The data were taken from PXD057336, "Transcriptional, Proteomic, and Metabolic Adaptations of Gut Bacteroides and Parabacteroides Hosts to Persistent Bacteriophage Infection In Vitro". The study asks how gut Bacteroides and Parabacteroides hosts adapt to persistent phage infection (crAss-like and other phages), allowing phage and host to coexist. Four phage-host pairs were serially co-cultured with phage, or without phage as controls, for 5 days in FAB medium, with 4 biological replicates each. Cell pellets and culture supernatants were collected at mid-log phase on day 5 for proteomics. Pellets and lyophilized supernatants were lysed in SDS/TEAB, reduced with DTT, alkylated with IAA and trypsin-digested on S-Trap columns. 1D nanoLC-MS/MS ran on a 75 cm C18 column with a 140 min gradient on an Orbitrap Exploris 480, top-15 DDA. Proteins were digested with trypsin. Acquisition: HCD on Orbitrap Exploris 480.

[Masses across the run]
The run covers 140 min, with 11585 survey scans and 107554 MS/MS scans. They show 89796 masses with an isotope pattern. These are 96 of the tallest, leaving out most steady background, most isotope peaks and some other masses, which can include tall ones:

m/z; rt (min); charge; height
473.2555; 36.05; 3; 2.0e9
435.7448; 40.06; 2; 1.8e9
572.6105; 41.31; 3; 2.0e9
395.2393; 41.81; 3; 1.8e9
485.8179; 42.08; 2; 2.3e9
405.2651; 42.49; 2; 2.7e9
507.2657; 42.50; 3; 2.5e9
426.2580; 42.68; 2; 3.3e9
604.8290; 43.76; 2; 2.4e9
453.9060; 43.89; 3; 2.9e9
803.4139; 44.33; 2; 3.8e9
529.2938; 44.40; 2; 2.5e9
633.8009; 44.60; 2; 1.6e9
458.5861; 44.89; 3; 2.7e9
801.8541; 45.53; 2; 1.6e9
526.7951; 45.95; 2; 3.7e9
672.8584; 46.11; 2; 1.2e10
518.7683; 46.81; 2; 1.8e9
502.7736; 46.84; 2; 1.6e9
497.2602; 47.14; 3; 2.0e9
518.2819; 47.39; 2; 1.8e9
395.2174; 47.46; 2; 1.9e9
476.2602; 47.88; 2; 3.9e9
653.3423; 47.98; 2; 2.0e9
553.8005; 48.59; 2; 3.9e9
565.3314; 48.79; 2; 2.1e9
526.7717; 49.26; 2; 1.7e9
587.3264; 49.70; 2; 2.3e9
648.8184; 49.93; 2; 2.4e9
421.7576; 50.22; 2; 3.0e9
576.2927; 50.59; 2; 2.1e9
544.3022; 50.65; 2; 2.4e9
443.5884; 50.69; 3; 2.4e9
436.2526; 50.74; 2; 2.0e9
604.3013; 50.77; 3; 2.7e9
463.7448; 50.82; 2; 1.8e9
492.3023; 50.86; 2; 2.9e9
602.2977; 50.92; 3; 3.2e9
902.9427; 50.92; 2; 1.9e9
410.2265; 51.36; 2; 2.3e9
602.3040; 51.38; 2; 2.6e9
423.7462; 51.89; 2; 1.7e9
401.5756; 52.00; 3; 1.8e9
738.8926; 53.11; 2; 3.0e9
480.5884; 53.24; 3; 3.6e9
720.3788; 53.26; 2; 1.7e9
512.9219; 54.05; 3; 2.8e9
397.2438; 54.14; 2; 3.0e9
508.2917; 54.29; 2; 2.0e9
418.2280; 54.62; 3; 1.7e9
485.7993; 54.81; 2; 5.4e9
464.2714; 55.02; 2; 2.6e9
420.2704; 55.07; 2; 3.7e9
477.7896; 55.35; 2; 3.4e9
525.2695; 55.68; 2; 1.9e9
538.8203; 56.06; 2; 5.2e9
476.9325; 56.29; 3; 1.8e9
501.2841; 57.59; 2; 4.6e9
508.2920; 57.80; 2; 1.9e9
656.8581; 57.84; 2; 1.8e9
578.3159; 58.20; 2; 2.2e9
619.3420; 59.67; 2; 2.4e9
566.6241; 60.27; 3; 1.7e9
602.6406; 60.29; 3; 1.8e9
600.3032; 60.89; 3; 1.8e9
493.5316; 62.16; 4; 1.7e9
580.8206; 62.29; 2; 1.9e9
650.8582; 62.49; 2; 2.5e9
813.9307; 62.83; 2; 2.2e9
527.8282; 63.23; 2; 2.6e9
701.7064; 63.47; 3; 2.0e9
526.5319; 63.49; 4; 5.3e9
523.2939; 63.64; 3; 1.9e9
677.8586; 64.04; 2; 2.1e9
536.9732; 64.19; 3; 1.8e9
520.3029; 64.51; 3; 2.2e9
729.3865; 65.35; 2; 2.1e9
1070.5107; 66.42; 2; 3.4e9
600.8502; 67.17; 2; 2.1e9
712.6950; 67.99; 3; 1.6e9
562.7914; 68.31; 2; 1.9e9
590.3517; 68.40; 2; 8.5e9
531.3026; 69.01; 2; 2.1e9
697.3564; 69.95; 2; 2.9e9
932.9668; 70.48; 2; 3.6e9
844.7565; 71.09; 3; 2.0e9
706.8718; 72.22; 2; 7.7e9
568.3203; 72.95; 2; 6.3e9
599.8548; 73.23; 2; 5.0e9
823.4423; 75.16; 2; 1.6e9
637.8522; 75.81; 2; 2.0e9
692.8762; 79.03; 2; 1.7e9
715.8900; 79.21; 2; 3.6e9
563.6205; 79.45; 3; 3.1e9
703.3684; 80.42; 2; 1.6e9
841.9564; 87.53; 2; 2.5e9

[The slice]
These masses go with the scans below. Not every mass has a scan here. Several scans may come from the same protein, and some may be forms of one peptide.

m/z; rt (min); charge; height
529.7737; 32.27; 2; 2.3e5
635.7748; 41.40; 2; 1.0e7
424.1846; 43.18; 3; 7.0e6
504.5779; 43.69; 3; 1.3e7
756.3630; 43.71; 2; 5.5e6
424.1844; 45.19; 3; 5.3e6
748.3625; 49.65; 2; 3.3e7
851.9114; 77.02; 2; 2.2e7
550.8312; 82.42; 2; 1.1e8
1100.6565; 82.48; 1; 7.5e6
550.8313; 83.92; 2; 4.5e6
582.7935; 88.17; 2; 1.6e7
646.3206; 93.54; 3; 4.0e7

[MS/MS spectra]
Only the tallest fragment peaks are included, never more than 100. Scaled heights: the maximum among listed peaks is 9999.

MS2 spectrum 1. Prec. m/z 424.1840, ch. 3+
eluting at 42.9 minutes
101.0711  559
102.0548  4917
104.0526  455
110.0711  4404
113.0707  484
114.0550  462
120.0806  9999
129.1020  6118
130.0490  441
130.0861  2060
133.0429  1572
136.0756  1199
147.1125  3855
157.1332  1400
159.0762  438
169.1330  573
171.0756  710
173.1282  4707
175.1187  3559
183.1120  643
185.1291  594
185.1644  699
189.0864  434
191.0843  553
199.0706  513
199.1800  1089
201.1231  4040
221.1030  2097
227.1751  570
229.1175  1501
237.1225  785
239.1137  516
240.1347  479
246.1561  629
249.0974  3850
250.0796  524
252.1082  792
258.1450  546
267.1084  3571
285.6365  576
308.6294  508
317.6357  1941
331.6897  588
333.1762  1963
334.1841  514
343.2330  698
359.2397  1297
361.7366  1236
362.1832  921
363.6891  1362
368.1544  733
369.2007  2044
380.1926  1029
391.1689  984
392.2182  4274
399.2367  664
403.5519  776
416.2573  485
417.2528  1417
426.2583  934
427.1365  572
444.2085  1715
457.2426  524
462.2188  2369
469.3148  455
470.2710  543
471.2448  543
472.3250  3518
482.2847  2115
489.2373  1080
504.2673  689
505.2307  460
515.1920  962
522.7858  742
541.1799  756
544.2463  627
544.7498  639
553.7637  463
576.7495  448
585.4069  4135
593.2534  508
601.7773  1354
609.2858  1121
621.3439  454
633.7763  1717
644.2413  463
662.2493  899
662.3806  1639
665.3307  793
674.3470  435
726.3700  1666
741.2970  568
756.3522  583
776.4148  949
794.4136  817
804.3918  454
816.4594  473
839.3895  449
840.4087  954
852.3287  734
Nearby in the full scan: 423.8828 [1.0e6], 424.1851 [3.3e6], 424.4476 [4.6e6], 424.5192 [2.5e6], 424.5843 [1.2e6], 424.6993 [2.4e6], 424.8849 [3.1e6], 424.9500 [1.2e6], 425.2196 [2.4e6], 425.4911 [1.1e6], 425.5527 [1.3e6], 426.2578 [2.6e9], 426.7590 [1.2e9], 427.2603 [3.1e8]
Top hit: TEHM(ox)FFEGEK
Certainty: very high, 99%
From: Pyruvate, phosphate dikinase (DWX27_00465, A0A412PJ88, Bacteroides intestinalis)
Fragment matches: [(147.1125, "y1"), (333.1762, "y3"), (462.2188, "y4"), (609.2858, "y5"), (756.3522, "y6"), (368.1544, "b3"), (515.1920, "b4"), (662.2493, "b5"), (129.1020, "y1-H2O"), (130.0861, "y1-NH3"), (258.1450, "y2-H2O"), (444.2085, "y4-H2O"), (839.3895, "y7-CH4SO"), (249.0974, "b4-H2O²⁺"), (644.2413, "b5-H2O"), (102.0548, "E immonium"), (104.0526, "M immonium"), (110.0711, "H immonium"), (120.0806, "F immonium")]
Likely interfering peptide: VESLC(cam)EHNPM(ox)LGHR, 4+, precursor 424.45. Ions: y1 175.1187, b2 229.1175, y3 369.2007, y4 482.2847, y6 726.3700, y7 840.4087

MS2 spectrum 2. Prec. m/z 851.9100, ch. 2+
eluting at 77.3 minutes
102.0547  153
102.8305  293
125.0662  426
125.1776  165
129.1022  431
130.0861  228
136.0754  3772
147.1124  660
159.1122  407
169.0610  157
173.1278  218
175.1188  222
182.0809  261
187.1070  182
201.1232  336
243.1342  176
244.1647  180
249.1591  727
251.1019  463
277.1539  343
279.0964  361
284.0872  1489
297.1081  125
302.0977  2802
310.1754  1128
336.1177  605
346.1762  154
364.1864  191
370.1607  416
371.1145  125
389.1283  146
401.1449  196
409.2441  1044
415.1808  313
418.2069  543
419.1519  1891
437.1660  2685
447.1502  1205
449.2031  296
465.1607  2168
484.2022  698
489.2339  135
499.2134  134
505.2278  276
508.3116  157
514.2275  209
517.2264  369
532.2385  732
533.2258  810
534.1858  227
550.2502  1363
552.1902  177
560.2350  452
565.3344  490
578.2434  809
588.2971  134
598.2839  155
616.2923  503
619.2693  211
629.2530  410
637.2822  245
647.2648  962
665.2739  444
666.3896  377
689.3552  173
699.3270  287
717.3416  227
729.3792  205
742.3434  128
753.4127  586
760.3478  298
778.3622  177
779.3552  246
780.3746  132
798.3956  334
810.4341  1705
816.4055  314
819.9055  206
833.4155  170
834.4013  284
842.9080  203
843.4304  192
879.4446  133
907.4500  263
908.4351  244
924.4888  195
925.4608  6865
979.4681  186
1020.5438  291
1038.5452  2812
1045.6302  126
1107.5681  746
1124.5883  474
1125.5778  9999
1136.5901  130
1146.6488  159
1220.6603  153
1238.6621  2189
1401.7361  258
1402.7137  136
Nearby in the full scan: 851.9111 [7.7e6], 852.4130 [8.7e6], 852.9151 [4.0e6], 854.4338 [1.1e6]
Top hit: EGDYISLN(deam)GSTGVVYK
Certainty: very high, 99%
From: Pyruvate, phosphate dikinase (DWX27_00465, A0A412PJ88, Bacteroides intestinalis)
Fragment matches: [(147.1124, "y1"), (310.1754, "y2"), (409.2441, "y3"), (508.3116, "y4"), (565.3344, "y5"), (753.4127, "y7"), (810.4341, "y8"), (925.4608, "y9"), (1038.5452, "y10"), (1125.5778, "y11"), (1238.6621, "y12"), (1401.7361, "y13"), (302.0977, "b3"), (465.1607, "b4"), (578.2434, "b5"), (665.2739, "b6"), (778.3622, "b7"), (129.1022, "y1-H2O"), (130.0861, "y1-NH3"), (907.4500, "y9-H2O"), (908.4351, "y9-NH3"), (1020.5438, "y10-H2O"), (1107.5681, "y11-H2O"), (1220.6603, "y12-H2O"), (169.0610, "b2-H2O"), (284.0872, "b3-H2O"), (447.1502, "b4-H2O"), (560.2350, "b5-H2O"), (647.2648, "b6-H2O"), (760.3478, "b7-H2O"), (102.0547, "a1"), (437.1660, "a4"), (550.2502, "a5"), (637.2822, "a6"), (842.9080, "prec-H2O²⁺"), (173.1278, "internal-IS-CO"), (201.1232, "internal-IS"), (249.1591, "internal-YI-CO"), (251.1019, "internal-DY-CO"), (277.1539, "internal-YI"), (279.0964, "internal-DY"), (336.1177, "internal-GDY"), (346.1762, "internal-YIS-H2O"), (364.1864, "internal-YIS"), (449.2031, "internal-GDYI"), (136.0754, "Y immonium")]

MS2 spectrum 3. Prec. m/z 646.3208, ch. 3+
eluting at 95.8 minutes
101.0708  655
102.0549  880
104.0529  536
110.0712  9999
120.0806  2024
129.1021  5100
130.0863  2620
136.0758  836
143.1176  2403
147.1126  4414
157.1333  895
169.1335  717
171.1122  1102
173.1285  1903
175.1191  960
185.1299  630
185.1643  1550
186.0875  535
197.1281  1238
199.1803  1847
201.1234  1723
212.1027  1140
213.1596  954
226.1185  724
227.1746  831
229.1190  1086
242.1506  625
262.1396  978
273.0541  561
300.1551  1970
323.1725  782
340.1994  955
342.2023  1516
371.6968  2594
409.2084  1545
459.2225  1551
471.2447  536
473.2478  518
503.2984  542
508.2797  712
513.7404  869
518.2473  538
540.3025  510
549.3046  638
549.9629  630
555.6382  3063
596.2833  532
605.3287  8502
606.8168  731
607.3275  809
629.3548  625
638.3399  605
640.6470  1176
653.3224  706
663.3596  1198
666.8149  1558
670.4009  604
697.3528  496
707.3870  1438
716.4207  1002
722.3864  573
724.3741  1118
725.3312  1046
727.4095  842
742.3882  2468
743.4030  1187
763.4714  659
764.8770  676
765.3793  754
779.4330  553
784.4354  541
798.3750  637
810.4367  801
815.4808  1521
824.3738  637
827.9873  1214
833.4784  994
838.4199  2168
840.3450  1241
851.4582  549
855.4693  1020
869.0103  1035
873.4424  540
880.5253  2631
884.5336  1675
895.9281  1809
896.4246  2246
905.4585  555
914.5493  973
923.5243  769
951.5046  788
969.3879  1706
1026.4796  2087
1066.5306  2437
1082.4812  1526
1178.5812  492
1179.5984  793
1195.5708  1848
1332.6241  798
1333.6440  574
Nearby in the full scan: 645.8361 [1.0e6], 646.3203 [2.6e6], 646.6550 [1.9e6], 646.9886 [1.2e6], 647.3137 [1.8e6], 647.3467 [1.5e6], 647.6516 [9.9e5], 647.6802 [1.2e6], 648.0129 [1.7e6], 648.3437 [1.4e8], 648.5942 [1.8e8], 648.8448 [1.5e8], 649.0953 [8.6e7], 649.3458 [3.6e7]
Top hit: C(pyrocam)EPNKLDELLHPVFDK
Certainty: moderate, 75%
From: Pyruvate, phosphate dikinase (DWX27_00465, A0A412PJ88, Bacteroides intestinalis), if the peptide is right
Fragment matches: [(147.1126, "y1"), (262.1396, "y2"), (409.2084, "y3"), (508.2797, "y4"), (605.3287, "y5"), (742.3882, "y6"), (371.6968, "y6²⁺"), (855.4693, "y7"), (549.3046, "y9²⁺"), (606.8168, "y10²⁺"), (663.3596, "y11²⁺"), (727.4095, "y12²⁺"), (784.4354, "y13²⁺"), (555.6382, "y14³⁺"), (273.0541, "b2"), (725.3312, "b6"), (840.3450, "b7"), (969.3879, "b8"), (1082.4812, "b9"), (1195.5708, "b10"), (1332.6241, "b11"), (666.8149, "b11²⁺"), (764.8770, "b13²⁺"), (838.4199, "b14²⁺"), (895.9281, "b15²⁺"), (129.1021, "y1-H2O"), (130.0863, "y1-NH3"), (724.3741, "y6-H2O"), (540.3025, "y9-H2O²⁺"), (640.6470, "prec-NH3³⁺"), (169.1335, "internal-PV-CO"), (197.1281, "internal-PV"), (199.1803, "internal-LL-CO"), (201.1234, "internal-LD-CO"), (212.1027, "internal-PN"), (227.1746, "internal-LL"), (229.1190, "internal-LD"), (340.1994, "internal-PNK"), (459.2225, "internal-PVFD"), (471.2447, "internal-LDEL"), (697.3528, "internal-PNKLDE"), (102.0549, "E immonium"), (110.0712, "H immonium"), (120.0806, "F immonium"), (765.3793, "b13²⁺+i"), (896.4246, "b15²⁺+i")]

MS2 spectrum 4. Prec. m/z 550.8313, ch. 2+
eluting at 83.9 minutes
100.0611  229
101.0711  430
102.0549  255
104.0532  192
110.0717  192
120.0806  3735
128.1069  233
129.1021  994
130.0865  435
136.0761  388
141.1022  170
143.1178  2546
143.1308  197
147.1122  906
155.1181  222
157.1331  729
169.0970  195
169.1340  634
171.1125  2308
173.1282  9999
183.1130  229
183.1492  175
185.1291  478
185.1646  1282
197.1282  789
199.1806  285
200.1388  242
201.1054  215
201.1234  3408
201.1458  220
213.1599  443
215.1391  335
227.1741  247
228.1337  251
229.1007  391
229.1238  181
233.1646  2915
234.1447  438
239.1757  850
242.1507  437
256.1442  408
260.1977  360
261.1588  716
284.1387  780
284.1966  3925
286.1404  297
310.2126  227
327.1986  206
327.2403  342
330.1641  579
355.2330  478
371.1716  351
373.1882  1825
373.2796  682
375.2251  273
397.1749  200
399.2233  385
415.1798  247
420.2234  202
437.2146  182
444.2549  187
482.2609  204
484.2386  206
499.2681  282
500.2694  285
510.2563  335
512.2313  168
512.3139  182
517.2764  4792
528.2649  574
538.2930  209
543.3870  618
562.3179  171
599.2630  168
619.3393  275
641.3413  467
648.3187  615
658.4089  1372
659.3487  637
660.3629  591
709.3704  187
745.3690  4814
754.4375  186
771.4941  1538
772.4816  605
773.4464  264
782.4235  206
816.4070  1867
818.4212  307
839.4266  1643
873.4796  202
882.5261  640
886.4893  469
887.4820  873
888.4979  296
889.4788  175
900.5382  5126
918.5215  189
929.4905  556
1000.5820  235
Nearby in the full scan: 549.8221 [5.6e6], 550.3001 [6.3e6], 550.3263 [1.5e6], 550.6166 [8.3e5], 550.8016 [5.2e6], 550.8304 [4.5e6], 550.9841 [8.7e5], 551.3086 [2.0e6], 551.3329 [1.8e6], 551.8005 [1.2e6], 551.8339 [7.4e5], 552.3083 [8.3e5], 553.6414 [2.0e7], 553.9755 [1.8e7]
Top hit: TVEIDGILLK
Certainty: very high, 99%
From: Pyruvate, phosphate dikinase (DWX27_00465, A0A412PJ88, Bacteroides intestinalis)
Fragment matches: [(147.1122, "y1"), (260.1977, "y2"), (373.2796, "y3"), (543.3870, "y5"), (658.4089, "y6"), (771.4941, "y7"), (900.5382, "y8"), (201.1234, "b2"), (330.1641, "b3"), (129.1021, "y1-H2O"), (130.0865, "y1-NH3"), (882.5261, "y8-H2O"), (183.1130, "b2-H2O"), (173.1282, "a2"), (286.1404, "internal-IDG"), (399.2233, "internal-IDGI"), (415.1798, "internal-EIDG"), (102.0549, "E immonium")]
Likely interfering peptide: GLLAPMPWSK, 2+, precursor 550.30. Ions: b2 171.1125, y2 234.1447, b3 284.1966, b4 355.2330, y3 420.2234, y4 517.2764, y5 648.3187, y6 745.3690, y7 816.4070, y8 929.4905

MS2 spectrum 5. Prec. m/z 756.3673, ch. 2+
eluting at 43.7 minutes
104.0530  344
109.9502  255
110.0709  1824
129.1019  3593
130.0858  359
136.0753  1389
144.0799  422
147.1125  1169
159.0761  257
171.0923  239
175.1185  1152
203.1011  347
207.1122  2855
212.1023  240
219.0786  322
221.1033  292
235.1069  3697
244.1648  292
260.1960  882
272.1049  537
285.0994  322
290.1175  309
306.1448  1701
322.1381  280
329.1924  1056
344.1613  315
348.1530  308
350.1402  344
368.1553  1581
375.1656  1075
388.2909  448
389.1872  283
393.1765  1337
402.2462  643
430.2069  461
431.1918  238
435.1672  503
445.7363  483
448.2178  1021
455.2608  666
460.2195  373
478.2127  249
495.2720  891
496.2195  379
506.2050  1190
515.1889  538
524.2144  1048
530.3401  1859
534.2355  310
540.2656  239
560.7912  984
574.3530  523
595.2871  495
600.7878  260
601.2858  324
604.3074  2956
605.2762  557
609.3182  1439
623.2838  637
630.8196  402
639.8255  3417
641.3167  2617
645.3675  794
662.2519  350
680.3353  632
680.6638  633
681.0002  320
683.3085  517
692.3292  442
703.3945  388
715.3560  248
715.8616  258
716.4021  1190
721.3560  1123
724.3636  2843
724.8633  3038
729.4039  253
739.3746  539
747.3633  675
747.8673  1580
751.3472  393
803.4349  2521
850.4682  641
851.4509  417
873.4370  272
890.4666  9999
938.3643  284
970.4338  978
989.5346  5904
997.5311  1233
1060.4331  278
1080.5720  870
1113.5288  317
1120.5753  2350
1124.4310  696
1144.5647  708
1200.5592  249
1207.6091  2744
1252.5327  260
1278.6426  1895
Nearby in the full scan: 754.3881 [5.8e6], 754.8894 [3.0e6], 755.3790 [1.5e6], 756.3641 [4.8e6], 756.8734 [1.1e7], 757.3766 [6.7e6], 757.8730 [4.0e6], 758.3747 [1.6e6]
Relative to scan 1, this peptide measures about 241.19 Da heavier. Recurring here: that scan's b3, b4, b5 and y1. Moved by the same mass: that scan's y3 to 574.3530 (y5 here), y4 to 703.3945 (y6 here), y5 to 850.4682 (y7 here), y6 to 997.5311 (y8 here).
Top hit: TEHM(ox)FFEGEKIK
Certainty: very high, 99%
From: Pyruvate, phosphate dikinase (DWX27_00465, A0A412PJ88, Bacteroides intestinalis)
Fragment matches: [(147.1125, "y1"), (260.1960, "y2"), (388.2909, "y3"), (574.3530, "y5"), (703.3945, "y6"), (850.4682, "y7"), (997.5311, "y8"), (1144.5647, "y9"), (641.3167, "y10²⁺"), (368.1553, "b3"), (515.1889, "b4"), (662.2519, "b5"), (938.3643, "b7"), (1124.4310, "b9"), (1252.5327, "b10"), (683.3085, "b11²⁺"), (129.1019, "y1-H2O"), (130.0858, "y1-NH3"), (1080.5720, "y9-CH4SO"), (609.3182, "y10-CH4SO²⁺"), (1060.4331, "b9-CH4SO"), (203.1011, "a2"), (724.3636, "prec-CH4SO²⁺"), (104.0530, "M immonium"), (110.0709, "H immonium"), (724.8633, "prec-CH4SO²⁺+i")]

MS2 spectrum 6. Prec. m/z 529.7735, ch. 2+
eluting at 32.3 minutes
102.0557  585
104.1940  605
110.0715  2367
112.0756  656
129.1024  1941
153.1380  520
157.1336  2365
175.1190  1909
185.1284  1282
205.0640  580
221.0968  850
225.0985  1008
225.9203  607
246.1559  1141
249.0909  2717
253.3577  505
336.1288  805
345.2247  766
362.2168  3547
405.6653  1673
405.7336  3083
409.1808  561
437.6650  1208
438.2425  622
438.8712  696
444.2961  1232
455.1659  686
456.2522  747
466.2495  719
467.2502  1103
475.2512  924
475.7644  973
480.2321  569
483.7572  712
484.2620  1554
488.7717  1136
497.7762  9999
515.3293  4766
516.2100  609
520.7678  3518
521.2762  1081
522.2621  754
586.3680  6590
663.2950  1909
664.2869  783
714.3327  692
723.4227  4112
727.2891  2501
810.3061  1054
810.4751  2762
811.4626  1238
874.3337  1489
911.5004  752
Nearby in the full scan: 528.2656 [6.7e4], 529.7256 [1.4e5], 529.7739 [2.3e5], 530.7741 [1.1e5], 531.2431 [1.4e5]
Top hit: M(ox)TSHAAVVAR
Certainty: very high, 99%
From: Pyruvate, phosphate dikinase (DWX27_00465, A0A412PJ88, Bacteroides intestinalis)
Fragment matches: [(175.1190, "y1"), (246.1559, "y2"), (345.2247, "y3"), (444.2961, "y4"), (515.3293, "y5"), (586.3680, "y6"), (723.4227, "y7"), (362.2168, "y7²⁺"), (405.7336, "y8²⁺"), (911.5004, "y9"), (456.2522, "y9²⁺"), (249.0909, "b2"), (714.3327, "b7"), (409.1808, "b4-CH4SO"), (455.1659, "b4-H2O"), (221.0968, "a2"), (497.7762, "prec-CH4SO²⁺"), (520.7678, "prec-H2O²⁺"), (225.0985, "internal-SH"), (110.0715, "H immonium")]

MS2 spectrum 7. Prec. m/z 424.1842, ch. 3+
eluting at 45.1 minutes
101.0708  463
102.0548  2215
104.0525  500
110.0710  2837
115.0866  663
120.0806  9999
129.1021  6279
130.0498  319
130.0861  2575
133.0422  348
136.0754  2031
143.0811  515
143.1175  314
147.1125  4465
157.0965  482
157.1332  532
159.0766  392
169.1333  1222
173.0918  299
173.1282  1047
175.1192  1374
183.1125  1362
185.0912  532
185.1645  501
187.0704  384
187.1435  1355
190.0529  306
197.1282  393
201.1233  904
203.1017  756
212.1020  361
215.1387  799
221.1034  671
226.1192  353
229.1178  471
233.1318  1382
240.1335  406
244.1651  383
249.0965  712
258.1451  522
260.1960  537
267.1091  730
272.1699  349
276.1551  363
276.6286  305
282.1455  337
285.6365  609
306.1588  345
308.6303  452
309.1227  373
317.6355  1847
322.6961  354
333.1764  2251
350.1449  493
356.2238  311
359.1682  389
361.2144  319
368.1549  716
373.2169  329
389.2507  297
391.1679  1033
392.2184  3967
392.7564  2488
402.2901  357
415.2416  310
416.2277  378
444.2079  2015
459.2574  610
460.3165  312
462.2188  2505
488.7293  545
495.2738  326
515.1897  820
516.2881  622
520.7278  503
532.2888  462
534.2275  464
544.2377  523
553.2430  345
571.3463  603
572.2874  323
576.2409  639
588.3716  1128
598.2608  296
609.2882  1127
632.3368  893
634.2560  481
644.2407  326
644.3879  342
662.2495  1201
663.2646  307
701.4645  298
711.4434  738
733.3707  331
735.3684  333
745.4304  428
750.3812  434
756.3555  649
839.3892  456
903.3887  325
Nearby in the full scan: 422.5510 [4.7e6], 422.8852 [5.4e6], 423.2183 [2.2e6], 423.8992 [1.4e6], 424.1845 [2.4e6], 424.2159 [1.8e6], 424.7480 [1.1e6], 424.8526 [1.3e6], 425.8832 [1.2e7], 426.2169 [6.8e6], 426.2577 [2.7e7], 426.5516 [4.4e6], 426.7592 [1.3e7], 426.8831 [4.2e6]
The same precursor as scan 1, but 2 min later. The peaks in common include scan 1's b3, b4, y1, y3, y4, y5 and y6.
Top hit: TEHM(ox)FFEGEK
Certainty: very high, 99%
From: Pyruvate, phosphate dikinase (DWX27_00465, A0A412PJ88, Bacteroides intestinalis)
Fragment matches: [(147.1125, "y1"), (276.1551, "y2"), (333.1764, "y3"), (462.2188, "y4"), (609.2882, "y5"), (756.3555, "y6"), (903.3887, "y7"), (520.7278, "y8²⁺"), (368.1549, "b3"), (515.1897, "b4"), (129.1021, "y1-H2O"), (130.0861, "y1-NH3"), (258.1451, "y2-H2O"), (444.2079, "y4-H2O"), (839.3892, "y7-CH4SO"), (488.7293, "y8-CH4SO²⁺"), (576.2409, "y9-H2O²⁺"), (350.1449, "b3-H2O"), (249.0965, "b4-H2O²⁺"), (598.2608, "b5-CH4SO"), (203.1017, "a2"), (102.0548, "E immonium"), (104.0525, "M immonium"), (110.0710, "H immonium"), (120.0806, "F immonium")]

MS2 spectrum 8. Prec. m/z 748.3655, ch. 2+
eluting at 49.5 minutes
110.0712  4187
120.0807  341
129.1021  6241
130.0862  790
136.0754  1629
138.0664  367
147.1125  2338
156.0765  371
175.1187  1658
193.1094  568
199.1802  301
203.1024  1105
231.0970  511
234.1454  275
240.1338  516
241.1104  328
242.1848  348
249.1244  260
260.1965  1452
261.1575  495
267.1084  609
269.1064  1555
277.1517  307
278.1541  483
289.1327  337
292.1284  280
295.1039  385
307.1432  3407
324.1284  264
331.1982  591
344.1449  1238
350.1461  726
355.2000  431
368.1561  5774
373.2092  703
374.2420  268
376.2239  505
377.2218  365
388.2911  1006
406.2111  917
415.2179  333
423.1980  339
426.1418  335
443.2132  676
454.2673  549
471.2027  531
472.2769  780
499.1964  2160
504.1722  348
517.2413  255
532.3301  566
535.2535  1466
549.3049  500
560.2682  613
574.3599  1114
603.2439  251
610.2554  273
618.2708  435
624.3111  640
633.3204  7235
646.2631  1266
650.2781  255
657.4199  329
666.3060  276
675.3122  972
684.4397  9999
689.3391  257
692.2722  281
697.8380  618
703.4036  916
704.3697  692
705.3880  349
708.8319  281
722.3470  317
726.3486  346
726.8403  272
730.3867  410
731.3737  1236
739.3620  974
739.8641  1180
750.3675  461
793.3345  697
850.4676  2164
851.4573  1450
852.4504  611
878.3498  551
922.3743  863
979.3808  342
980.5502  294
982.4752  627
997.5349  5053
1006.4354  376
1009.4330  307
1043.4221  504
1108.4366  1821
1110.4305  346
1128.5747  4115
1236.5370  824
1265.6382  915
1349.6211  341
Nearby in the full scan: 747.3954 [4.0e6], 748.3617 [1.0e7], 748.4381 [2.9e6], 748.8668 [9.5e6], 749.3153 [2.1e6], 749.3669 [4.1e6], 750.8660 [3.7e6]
Compared with scan 5, this peptide measures about 16.00 Da lighter. The peaks in common include that scan's b3, y1, y2, y3, y5, y6, y7 and y8. Moved by the same mass: scan 5's b4 to 499.1964, b5 to 646.2631, b7 to 922.3743, b9 to 1108.4366, b10 to 1236.5370.
Top hit: TEHMFFEGEKIK
Certainty: very high, 99%
From: Pyruvate, phosphate dikinase (DWX27_00465, A0A412PJ88, Bacteroides intestinalis)
Fragment matches: [(147.1125, "y1"), (260.1965, "y2"), (388.2911, "y3"), (574.3599, "y5"), (703.4036, "y6"), (850.4676, "y7"), (997.5349, "y8"), (1128.5747, "y9"), (1265.6382, "y10"), (633.3204, "y10²⁺"), (697.8380, "y11²⁺"), (231.0970, "b2"), (368.1561, "b3"), (499.1964, "b4"), (646.2631, "b5"), (793.3345, "b6"), (922.3743, "b7"), (1108.4366, "b9"), (1236.5370, "b10"), (1349.6211, "b11"), (675.3122, "b11²⁺"), (129.1021, "y1-H2O"), (130.0862, "y1-NH3"), (242.1848, "y2-H2O"), (624.3111, "y10-H2O²⁺"), (350.1461, "b3-H2O"), (610.2554, "b10-NH3²⁺"), (666.3060, "b11-H2O²⁺"), (203.1024, "a2"), (471.2027, "a4"), (618.2708, "a5"), (739.3620, "prec-H2O²⁺"), (241.1104, "internal-HM-CO"), (267.1084, "internal-EH"), (269.1064, "internal-HM"), (110.0712, "H immonium"), (120.0807, "F immonium"), (739.8641, "prec-H2O²⁺+i")]

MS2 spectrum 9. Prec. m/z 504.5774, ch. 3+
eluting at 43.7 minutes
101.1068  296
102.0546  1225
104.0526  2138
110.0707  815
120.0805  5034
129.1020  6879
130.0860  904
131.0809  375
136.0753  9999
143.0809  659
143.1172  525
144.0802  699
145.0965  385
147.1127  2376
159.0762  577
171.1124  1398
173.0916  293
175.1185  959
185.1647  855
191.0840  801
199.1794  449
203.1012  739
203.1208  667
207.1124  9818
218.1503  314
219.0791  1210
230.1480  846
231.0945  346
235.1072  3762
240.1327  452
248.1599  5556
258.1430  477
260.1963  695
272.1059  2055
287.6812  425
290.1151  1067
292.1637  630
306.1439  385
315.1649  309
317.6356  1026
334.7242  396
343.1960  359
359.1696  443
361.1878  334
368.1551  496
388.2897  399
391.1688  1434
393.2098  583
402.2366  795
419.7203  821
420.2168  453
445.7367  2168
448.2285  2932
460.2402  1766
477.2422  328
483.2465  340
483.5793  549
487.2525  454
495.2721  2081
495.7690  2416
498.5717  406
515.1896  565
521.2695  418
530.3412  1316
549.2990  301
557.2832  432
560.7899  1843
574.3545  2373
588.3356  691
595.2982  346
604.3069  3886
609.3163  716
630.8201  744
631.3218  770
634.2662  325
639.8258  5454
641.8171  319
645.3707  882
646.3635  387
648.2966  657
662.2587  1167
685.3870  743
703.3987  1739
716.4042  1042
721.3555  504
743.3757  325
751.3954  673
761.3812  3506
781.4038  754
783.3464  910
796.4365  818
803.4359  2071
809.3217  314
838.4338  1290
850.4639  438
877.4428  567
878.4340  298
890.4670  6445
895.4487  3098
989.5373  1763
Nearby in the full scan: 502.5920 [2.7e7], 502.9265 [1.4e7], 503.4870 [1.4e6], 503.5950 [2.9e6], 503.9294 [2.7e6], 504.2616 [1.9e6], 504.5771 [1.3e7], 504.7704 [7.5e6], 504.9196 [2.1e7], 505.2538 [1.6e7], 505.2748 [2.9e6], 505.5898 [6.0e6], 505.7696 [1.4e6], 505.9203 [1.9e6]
The same neutral mass as scan 5, at another charge and at about the same time. Recurring here: that scan's b4, b5, y1, y2, y3, y5, y6 and y7.
Top hit: TEHM(ox)FFEGEKIK
Certainty: very high, 99%
From: Pyruvate, phosphate dikinase (DWX27_00465, A0A412PJ88, Bacteroides intestinalis)
Fragment matches: [(147.1127, "y1"), (260.1963, "y2"), (388.2897, "y3"), (574.3545, "y5"), (287.6812, "y5²⁺"), (703.3987, "y6"), (850.4639, "y7"), (231.0945, "b2"), (368.1551, "b3"), (515.1896, "b4"), (662.2587, "b5"), (809.3217, "b6"), (129.1020, "y1-H2O"), (130.0860, "y1-NH3"), (685.3870, "y6-H2O"), (343.1960, "y6-H2O²⁺"), (203.1012, "a2"), (634.2662, "a5"), (483.2465, "prec-CH4SO³⁺"), (498.5717, "prec-H2O³⁺"), (101.1068, "K immonium"), (102.0546, "E immonium"), (104.0526, "M immonium"), (110.0707, "H immonium"), (120.0805, "F immonium"), (483.5793, "prec-CH4SO³⁺+i")]

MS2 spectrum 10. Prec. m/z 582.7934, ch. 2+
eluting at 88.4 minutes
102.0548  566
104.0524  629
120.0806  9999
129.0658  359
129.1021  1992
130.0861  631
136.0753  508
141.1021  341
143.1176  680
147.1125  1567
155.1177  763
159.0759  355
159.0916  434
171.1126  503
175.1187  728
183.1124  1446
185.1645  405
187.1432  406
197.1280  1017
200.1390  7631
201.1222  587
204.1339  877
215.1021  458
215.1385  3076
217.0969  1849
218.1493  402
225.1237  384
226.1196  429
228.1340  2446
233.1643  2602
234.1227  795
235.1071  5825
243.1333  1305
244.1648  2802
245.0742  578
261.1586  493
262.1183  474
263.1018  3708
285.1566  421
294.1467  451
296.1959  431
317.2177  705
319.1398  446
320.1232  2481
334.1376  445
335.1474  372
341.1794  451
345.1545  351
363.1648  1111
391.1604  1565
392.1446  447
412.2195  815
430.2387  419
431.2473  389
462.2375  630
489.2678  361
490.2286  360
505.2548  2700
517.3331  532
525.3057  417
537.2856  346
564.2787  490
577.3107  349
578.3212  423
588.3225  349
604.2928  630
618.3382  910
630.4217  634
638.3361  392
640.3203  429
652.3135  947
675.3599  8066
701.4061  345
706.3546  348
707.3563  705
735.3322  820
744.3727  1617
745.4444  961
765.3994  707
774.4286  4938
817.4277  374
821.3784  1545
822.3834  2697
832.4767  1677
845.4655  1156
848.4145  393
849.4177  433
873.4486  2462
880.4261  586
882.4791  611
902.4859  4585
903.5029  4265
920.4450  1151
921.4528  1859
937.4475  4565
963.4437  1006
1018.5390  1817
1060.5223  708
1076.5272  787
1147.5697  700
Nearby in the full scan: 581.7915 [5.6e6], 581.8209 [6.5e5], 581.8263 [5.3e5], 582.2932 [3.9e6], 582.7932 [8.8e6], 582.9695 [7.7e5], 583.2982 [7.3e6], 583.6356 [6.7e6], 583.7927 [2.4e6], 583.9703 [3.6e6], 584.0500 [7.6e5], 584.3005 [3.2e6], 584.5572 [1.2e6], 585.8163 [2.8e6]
Top hit: DFGAVGIGLC(cam)R
Certainty: very high, 99%
From: Pyruvate, phosphate dikinase (DWX27_00465, A0A412PJ88, Bacteroides intestinalis) (or a close relative)
Fragment matches: [(175.1187, "y1"), (335.1474, "y2"), (505.2548, "y4"), (618.3382, "y5"), (675.3599, "y6"), (774.4286, "y7"), (845.4655, "y8"), (902.4859, "y9"), (263.1018, "b2"), (320.1232, "b3"), (391.1604, "b4"), (490.2286, "b5"), (235.1071, "a2"), (363.1648, "a4"), (462.2375, "a5"), (228.1340, "internal-GAV"), (285.1566, "internal-GAVG"), (120.0806, "F immonium")]
Likely interfering peptide: FLPDKAIDLMDEAAAK, 3+, precursor 583.30. Ions: y1 147.1125, y2 218.1493, b2 261.1586, y5 489.2678, y6 604.2928, y7 735.3322, y8 848.4145, y9 963.4437, y10 1076.5272, y11 1147.5697

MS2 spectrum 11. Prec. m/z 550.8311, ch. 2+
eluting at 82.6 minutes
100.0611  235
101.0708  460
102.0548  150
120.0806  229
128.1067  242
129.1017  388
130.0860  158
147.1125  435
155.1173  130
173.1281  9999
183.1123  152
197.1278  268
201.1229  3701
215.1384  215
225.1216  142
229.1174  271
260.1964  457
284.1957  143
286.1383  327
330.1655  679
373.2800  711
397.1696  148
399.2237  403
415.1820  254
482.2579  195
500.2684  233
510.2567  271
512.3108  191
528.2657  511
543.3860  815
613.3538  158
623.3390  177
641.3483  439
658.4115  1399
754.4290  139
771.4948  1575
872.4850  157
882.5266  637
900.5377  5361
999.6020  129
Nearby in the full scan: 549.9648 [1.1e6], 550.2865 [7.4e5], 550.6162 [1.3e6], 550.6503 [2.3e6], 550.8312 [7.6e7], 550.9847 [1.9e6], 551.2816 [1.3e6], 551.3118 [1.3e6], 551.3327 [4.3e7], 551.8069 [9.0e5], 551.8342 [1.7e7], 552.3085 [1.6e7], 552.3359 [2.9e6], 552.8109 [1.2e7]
Same precursor as scan 4. The peaks in common include scan 4's b3, y1, y2, y3, y5, y6, y7 and y8.
Top hit: TVEIDGILLK
Certainty: very high, 99%
From: Pyruvate, phosphate dikinase (DWX27_00465, A0A412PJ88, Bacteroides intestinalis)
Fragment matches: [(147.1125, "y1"), (260.1964, "y2"), (373.2800, "y3"), (543.3860, "y5"), (658.4115, "y6"), (771.4948, "y7"), (900.5377, "y8"), (999.6020, "y9"), (201.1229, "b2"), (330.1655, "b3"), (129.1017, "y1-H2O"), (130.0860, "y1-NH3"), (882.5266, "y8-H2O"), (183.1123, "b2-H2O"), (173.1281, "a2"), (229.1174, "internal-VE"), (284.1957, "internal-GIL"), (286.1383, "internal-IDG"), (399.2237, "internal-IDGI"), (415.1820, "internal-EIDG"), (102.0548, "E immonium")]

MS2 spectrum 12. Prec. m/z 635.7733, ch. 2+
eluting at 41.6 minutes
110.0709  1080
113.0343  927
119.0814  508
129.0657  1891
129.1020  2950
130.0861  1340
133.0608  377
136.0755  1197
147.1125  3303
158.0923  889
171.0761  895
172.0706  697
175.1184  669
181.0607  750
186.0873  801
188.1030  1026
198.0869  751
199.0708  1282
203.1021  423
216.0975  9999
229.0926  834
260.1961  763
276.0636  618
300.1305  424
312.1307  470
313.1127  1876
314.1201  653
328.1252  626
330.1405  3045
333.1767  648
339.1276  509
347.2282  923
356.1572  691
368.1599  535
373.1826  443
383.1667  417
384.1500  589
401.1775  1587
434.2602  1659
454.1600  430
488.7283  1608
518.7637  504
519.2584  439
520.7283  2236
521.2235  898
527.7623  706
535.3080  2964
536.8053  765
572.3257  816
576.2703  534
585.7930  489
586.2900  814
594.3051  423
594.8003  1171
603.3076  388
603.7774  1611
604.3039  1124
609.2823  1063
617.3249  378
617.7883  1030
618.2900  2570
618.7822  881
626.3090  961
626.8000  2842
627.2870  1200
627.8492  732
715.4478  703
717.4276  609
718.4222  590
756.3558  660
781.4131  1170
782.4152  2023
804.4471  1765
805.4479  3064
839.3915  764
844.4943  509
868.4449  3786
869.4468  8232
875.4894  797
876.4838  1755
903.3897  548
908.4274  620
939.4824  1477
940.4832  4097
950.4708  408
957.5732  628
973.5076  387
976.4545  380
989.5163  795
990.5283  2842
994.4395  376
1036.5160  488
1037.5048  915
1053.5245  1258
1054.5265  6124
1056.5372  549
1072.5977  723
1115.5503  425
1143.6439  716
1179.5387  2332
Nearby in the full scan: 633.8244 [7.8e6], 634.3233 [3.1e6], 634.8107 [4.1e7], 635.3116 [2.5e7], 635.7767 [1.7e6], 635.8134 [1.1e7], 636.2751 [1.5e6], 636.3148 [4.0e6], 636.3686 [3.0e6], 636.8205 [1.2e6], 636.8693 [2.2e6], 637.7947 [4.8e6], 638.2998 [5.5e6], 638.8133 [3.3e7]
The same neutral mass as scan 7, at another charge, but 4 min earlier. The peaks in common include scan 7's b3, y1, y3, y5, y6, y7 and y8²⁺.
Top hit: TEHM(ox)FFEGEK
Certainty: high, 90%
From: Pyruvate, phosphate dikinase (DWX27_00465, A0A412PJ88, Bacteroides intestinalis)
Fragment matches: [(147.1125, "y1"), (333.1767, "y3"), (609.2823, "y5"), (756.3558, "y6"), (903.3897, "y7"), (520.7283, "y8²⁺"), (368.1599, "b3"), (129.1020, "y1-H2O"), (130.0861, "y1-NH3"), (839.3915, "y7-CH4SO"), (976.4545, "y8-CH4SO"), (488.7283, "y8-CH4SO²⁺"), (203.1021, "a2"), (603.7774, "prec-CH4SO²⁺"), (110.0709, "H immonium")]
Likely interfering peptide: TNNASM(ox)VTSSLK, 2+, precursor 634.81. Ions: b2 216.0975, y2 260.1961, b3 330.1405, y3 347.2282, b4 401.1775, y4 434.2602, y5 535.3080, y7 781.4131, y8 868.4449, y9 939.4824, y10 1053.5245

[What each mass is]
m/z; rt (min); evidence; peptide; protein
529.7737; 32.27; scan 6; M(ox)TSHAAVVAR; Pyruvate, phosphate dikinase (A0A412PJ88)
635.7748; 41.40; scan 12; TEHM(ox)FFEGEK; Pyruvate, phosphate dikinase (A0A412PJ88)
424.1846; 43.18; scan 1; TEHM(ox)FFEGEK; Pyruvate, phosphate dikinase (A0A412PJ88)
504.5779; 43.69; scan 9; TEHM(ox)FFEGEKIK; Pyruvate, phosphate dikinase (A0A412PJ88)
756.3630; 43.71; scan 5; TEHM(ox)FFEGEKIK; Pyruvate, phosphate dikinase (A0A412PJ88)
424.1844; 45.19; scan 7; TEHM(ox)FFEGEK; Pyruvate, phosphate dikinase (A0A412PJ88)
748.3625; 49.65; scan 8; TEHMFFEGEKIK; Pyruvate, phosphate dikinase (A0A412PJ88)
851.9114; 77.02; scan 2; EGDYISLN(deam)GSTGVVYK; Pyruvate, phosphate dikinase (A0A412PJ88)
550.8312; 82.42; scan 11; TVEIDGILLK; Pyruvate, phosphate dikinase (A0A412PJ88)
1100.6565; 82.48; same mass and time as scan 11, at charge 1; TVEIDGILLK; Pyruvate, phosphate dikinase (A0A412PJ88)
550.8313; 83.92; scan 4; TVEIDGILLK; Pyruvate, phosphate dikinase (A0A412PJ88)
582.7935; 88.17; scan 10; DFGAVGIGLC(cam)R; Pyruvate, phosphate dikinase (A0A412PJ88) (or a close relative)
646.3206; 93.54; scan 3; C(pyrocam)EPNKLDELLHPVFDK (uncertain); Pyruvate, phosphate dikinase (A0A412PJ88), if the peptide is right

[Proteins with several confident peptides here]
- Scans 1, 2, 4, 5, 6, 7, 8, 9, 10, 11 and 12: 6 peptides of Pyruvate, phosphate dikinase (DWX27_00465, A0A412PJ88, Bacteroides intestinalis). These scans cover residues 486-495, 516-541 and 585-607 of its 908 residues. 1 of the peptides could also come from a close relative. Scan 3 may belong here too.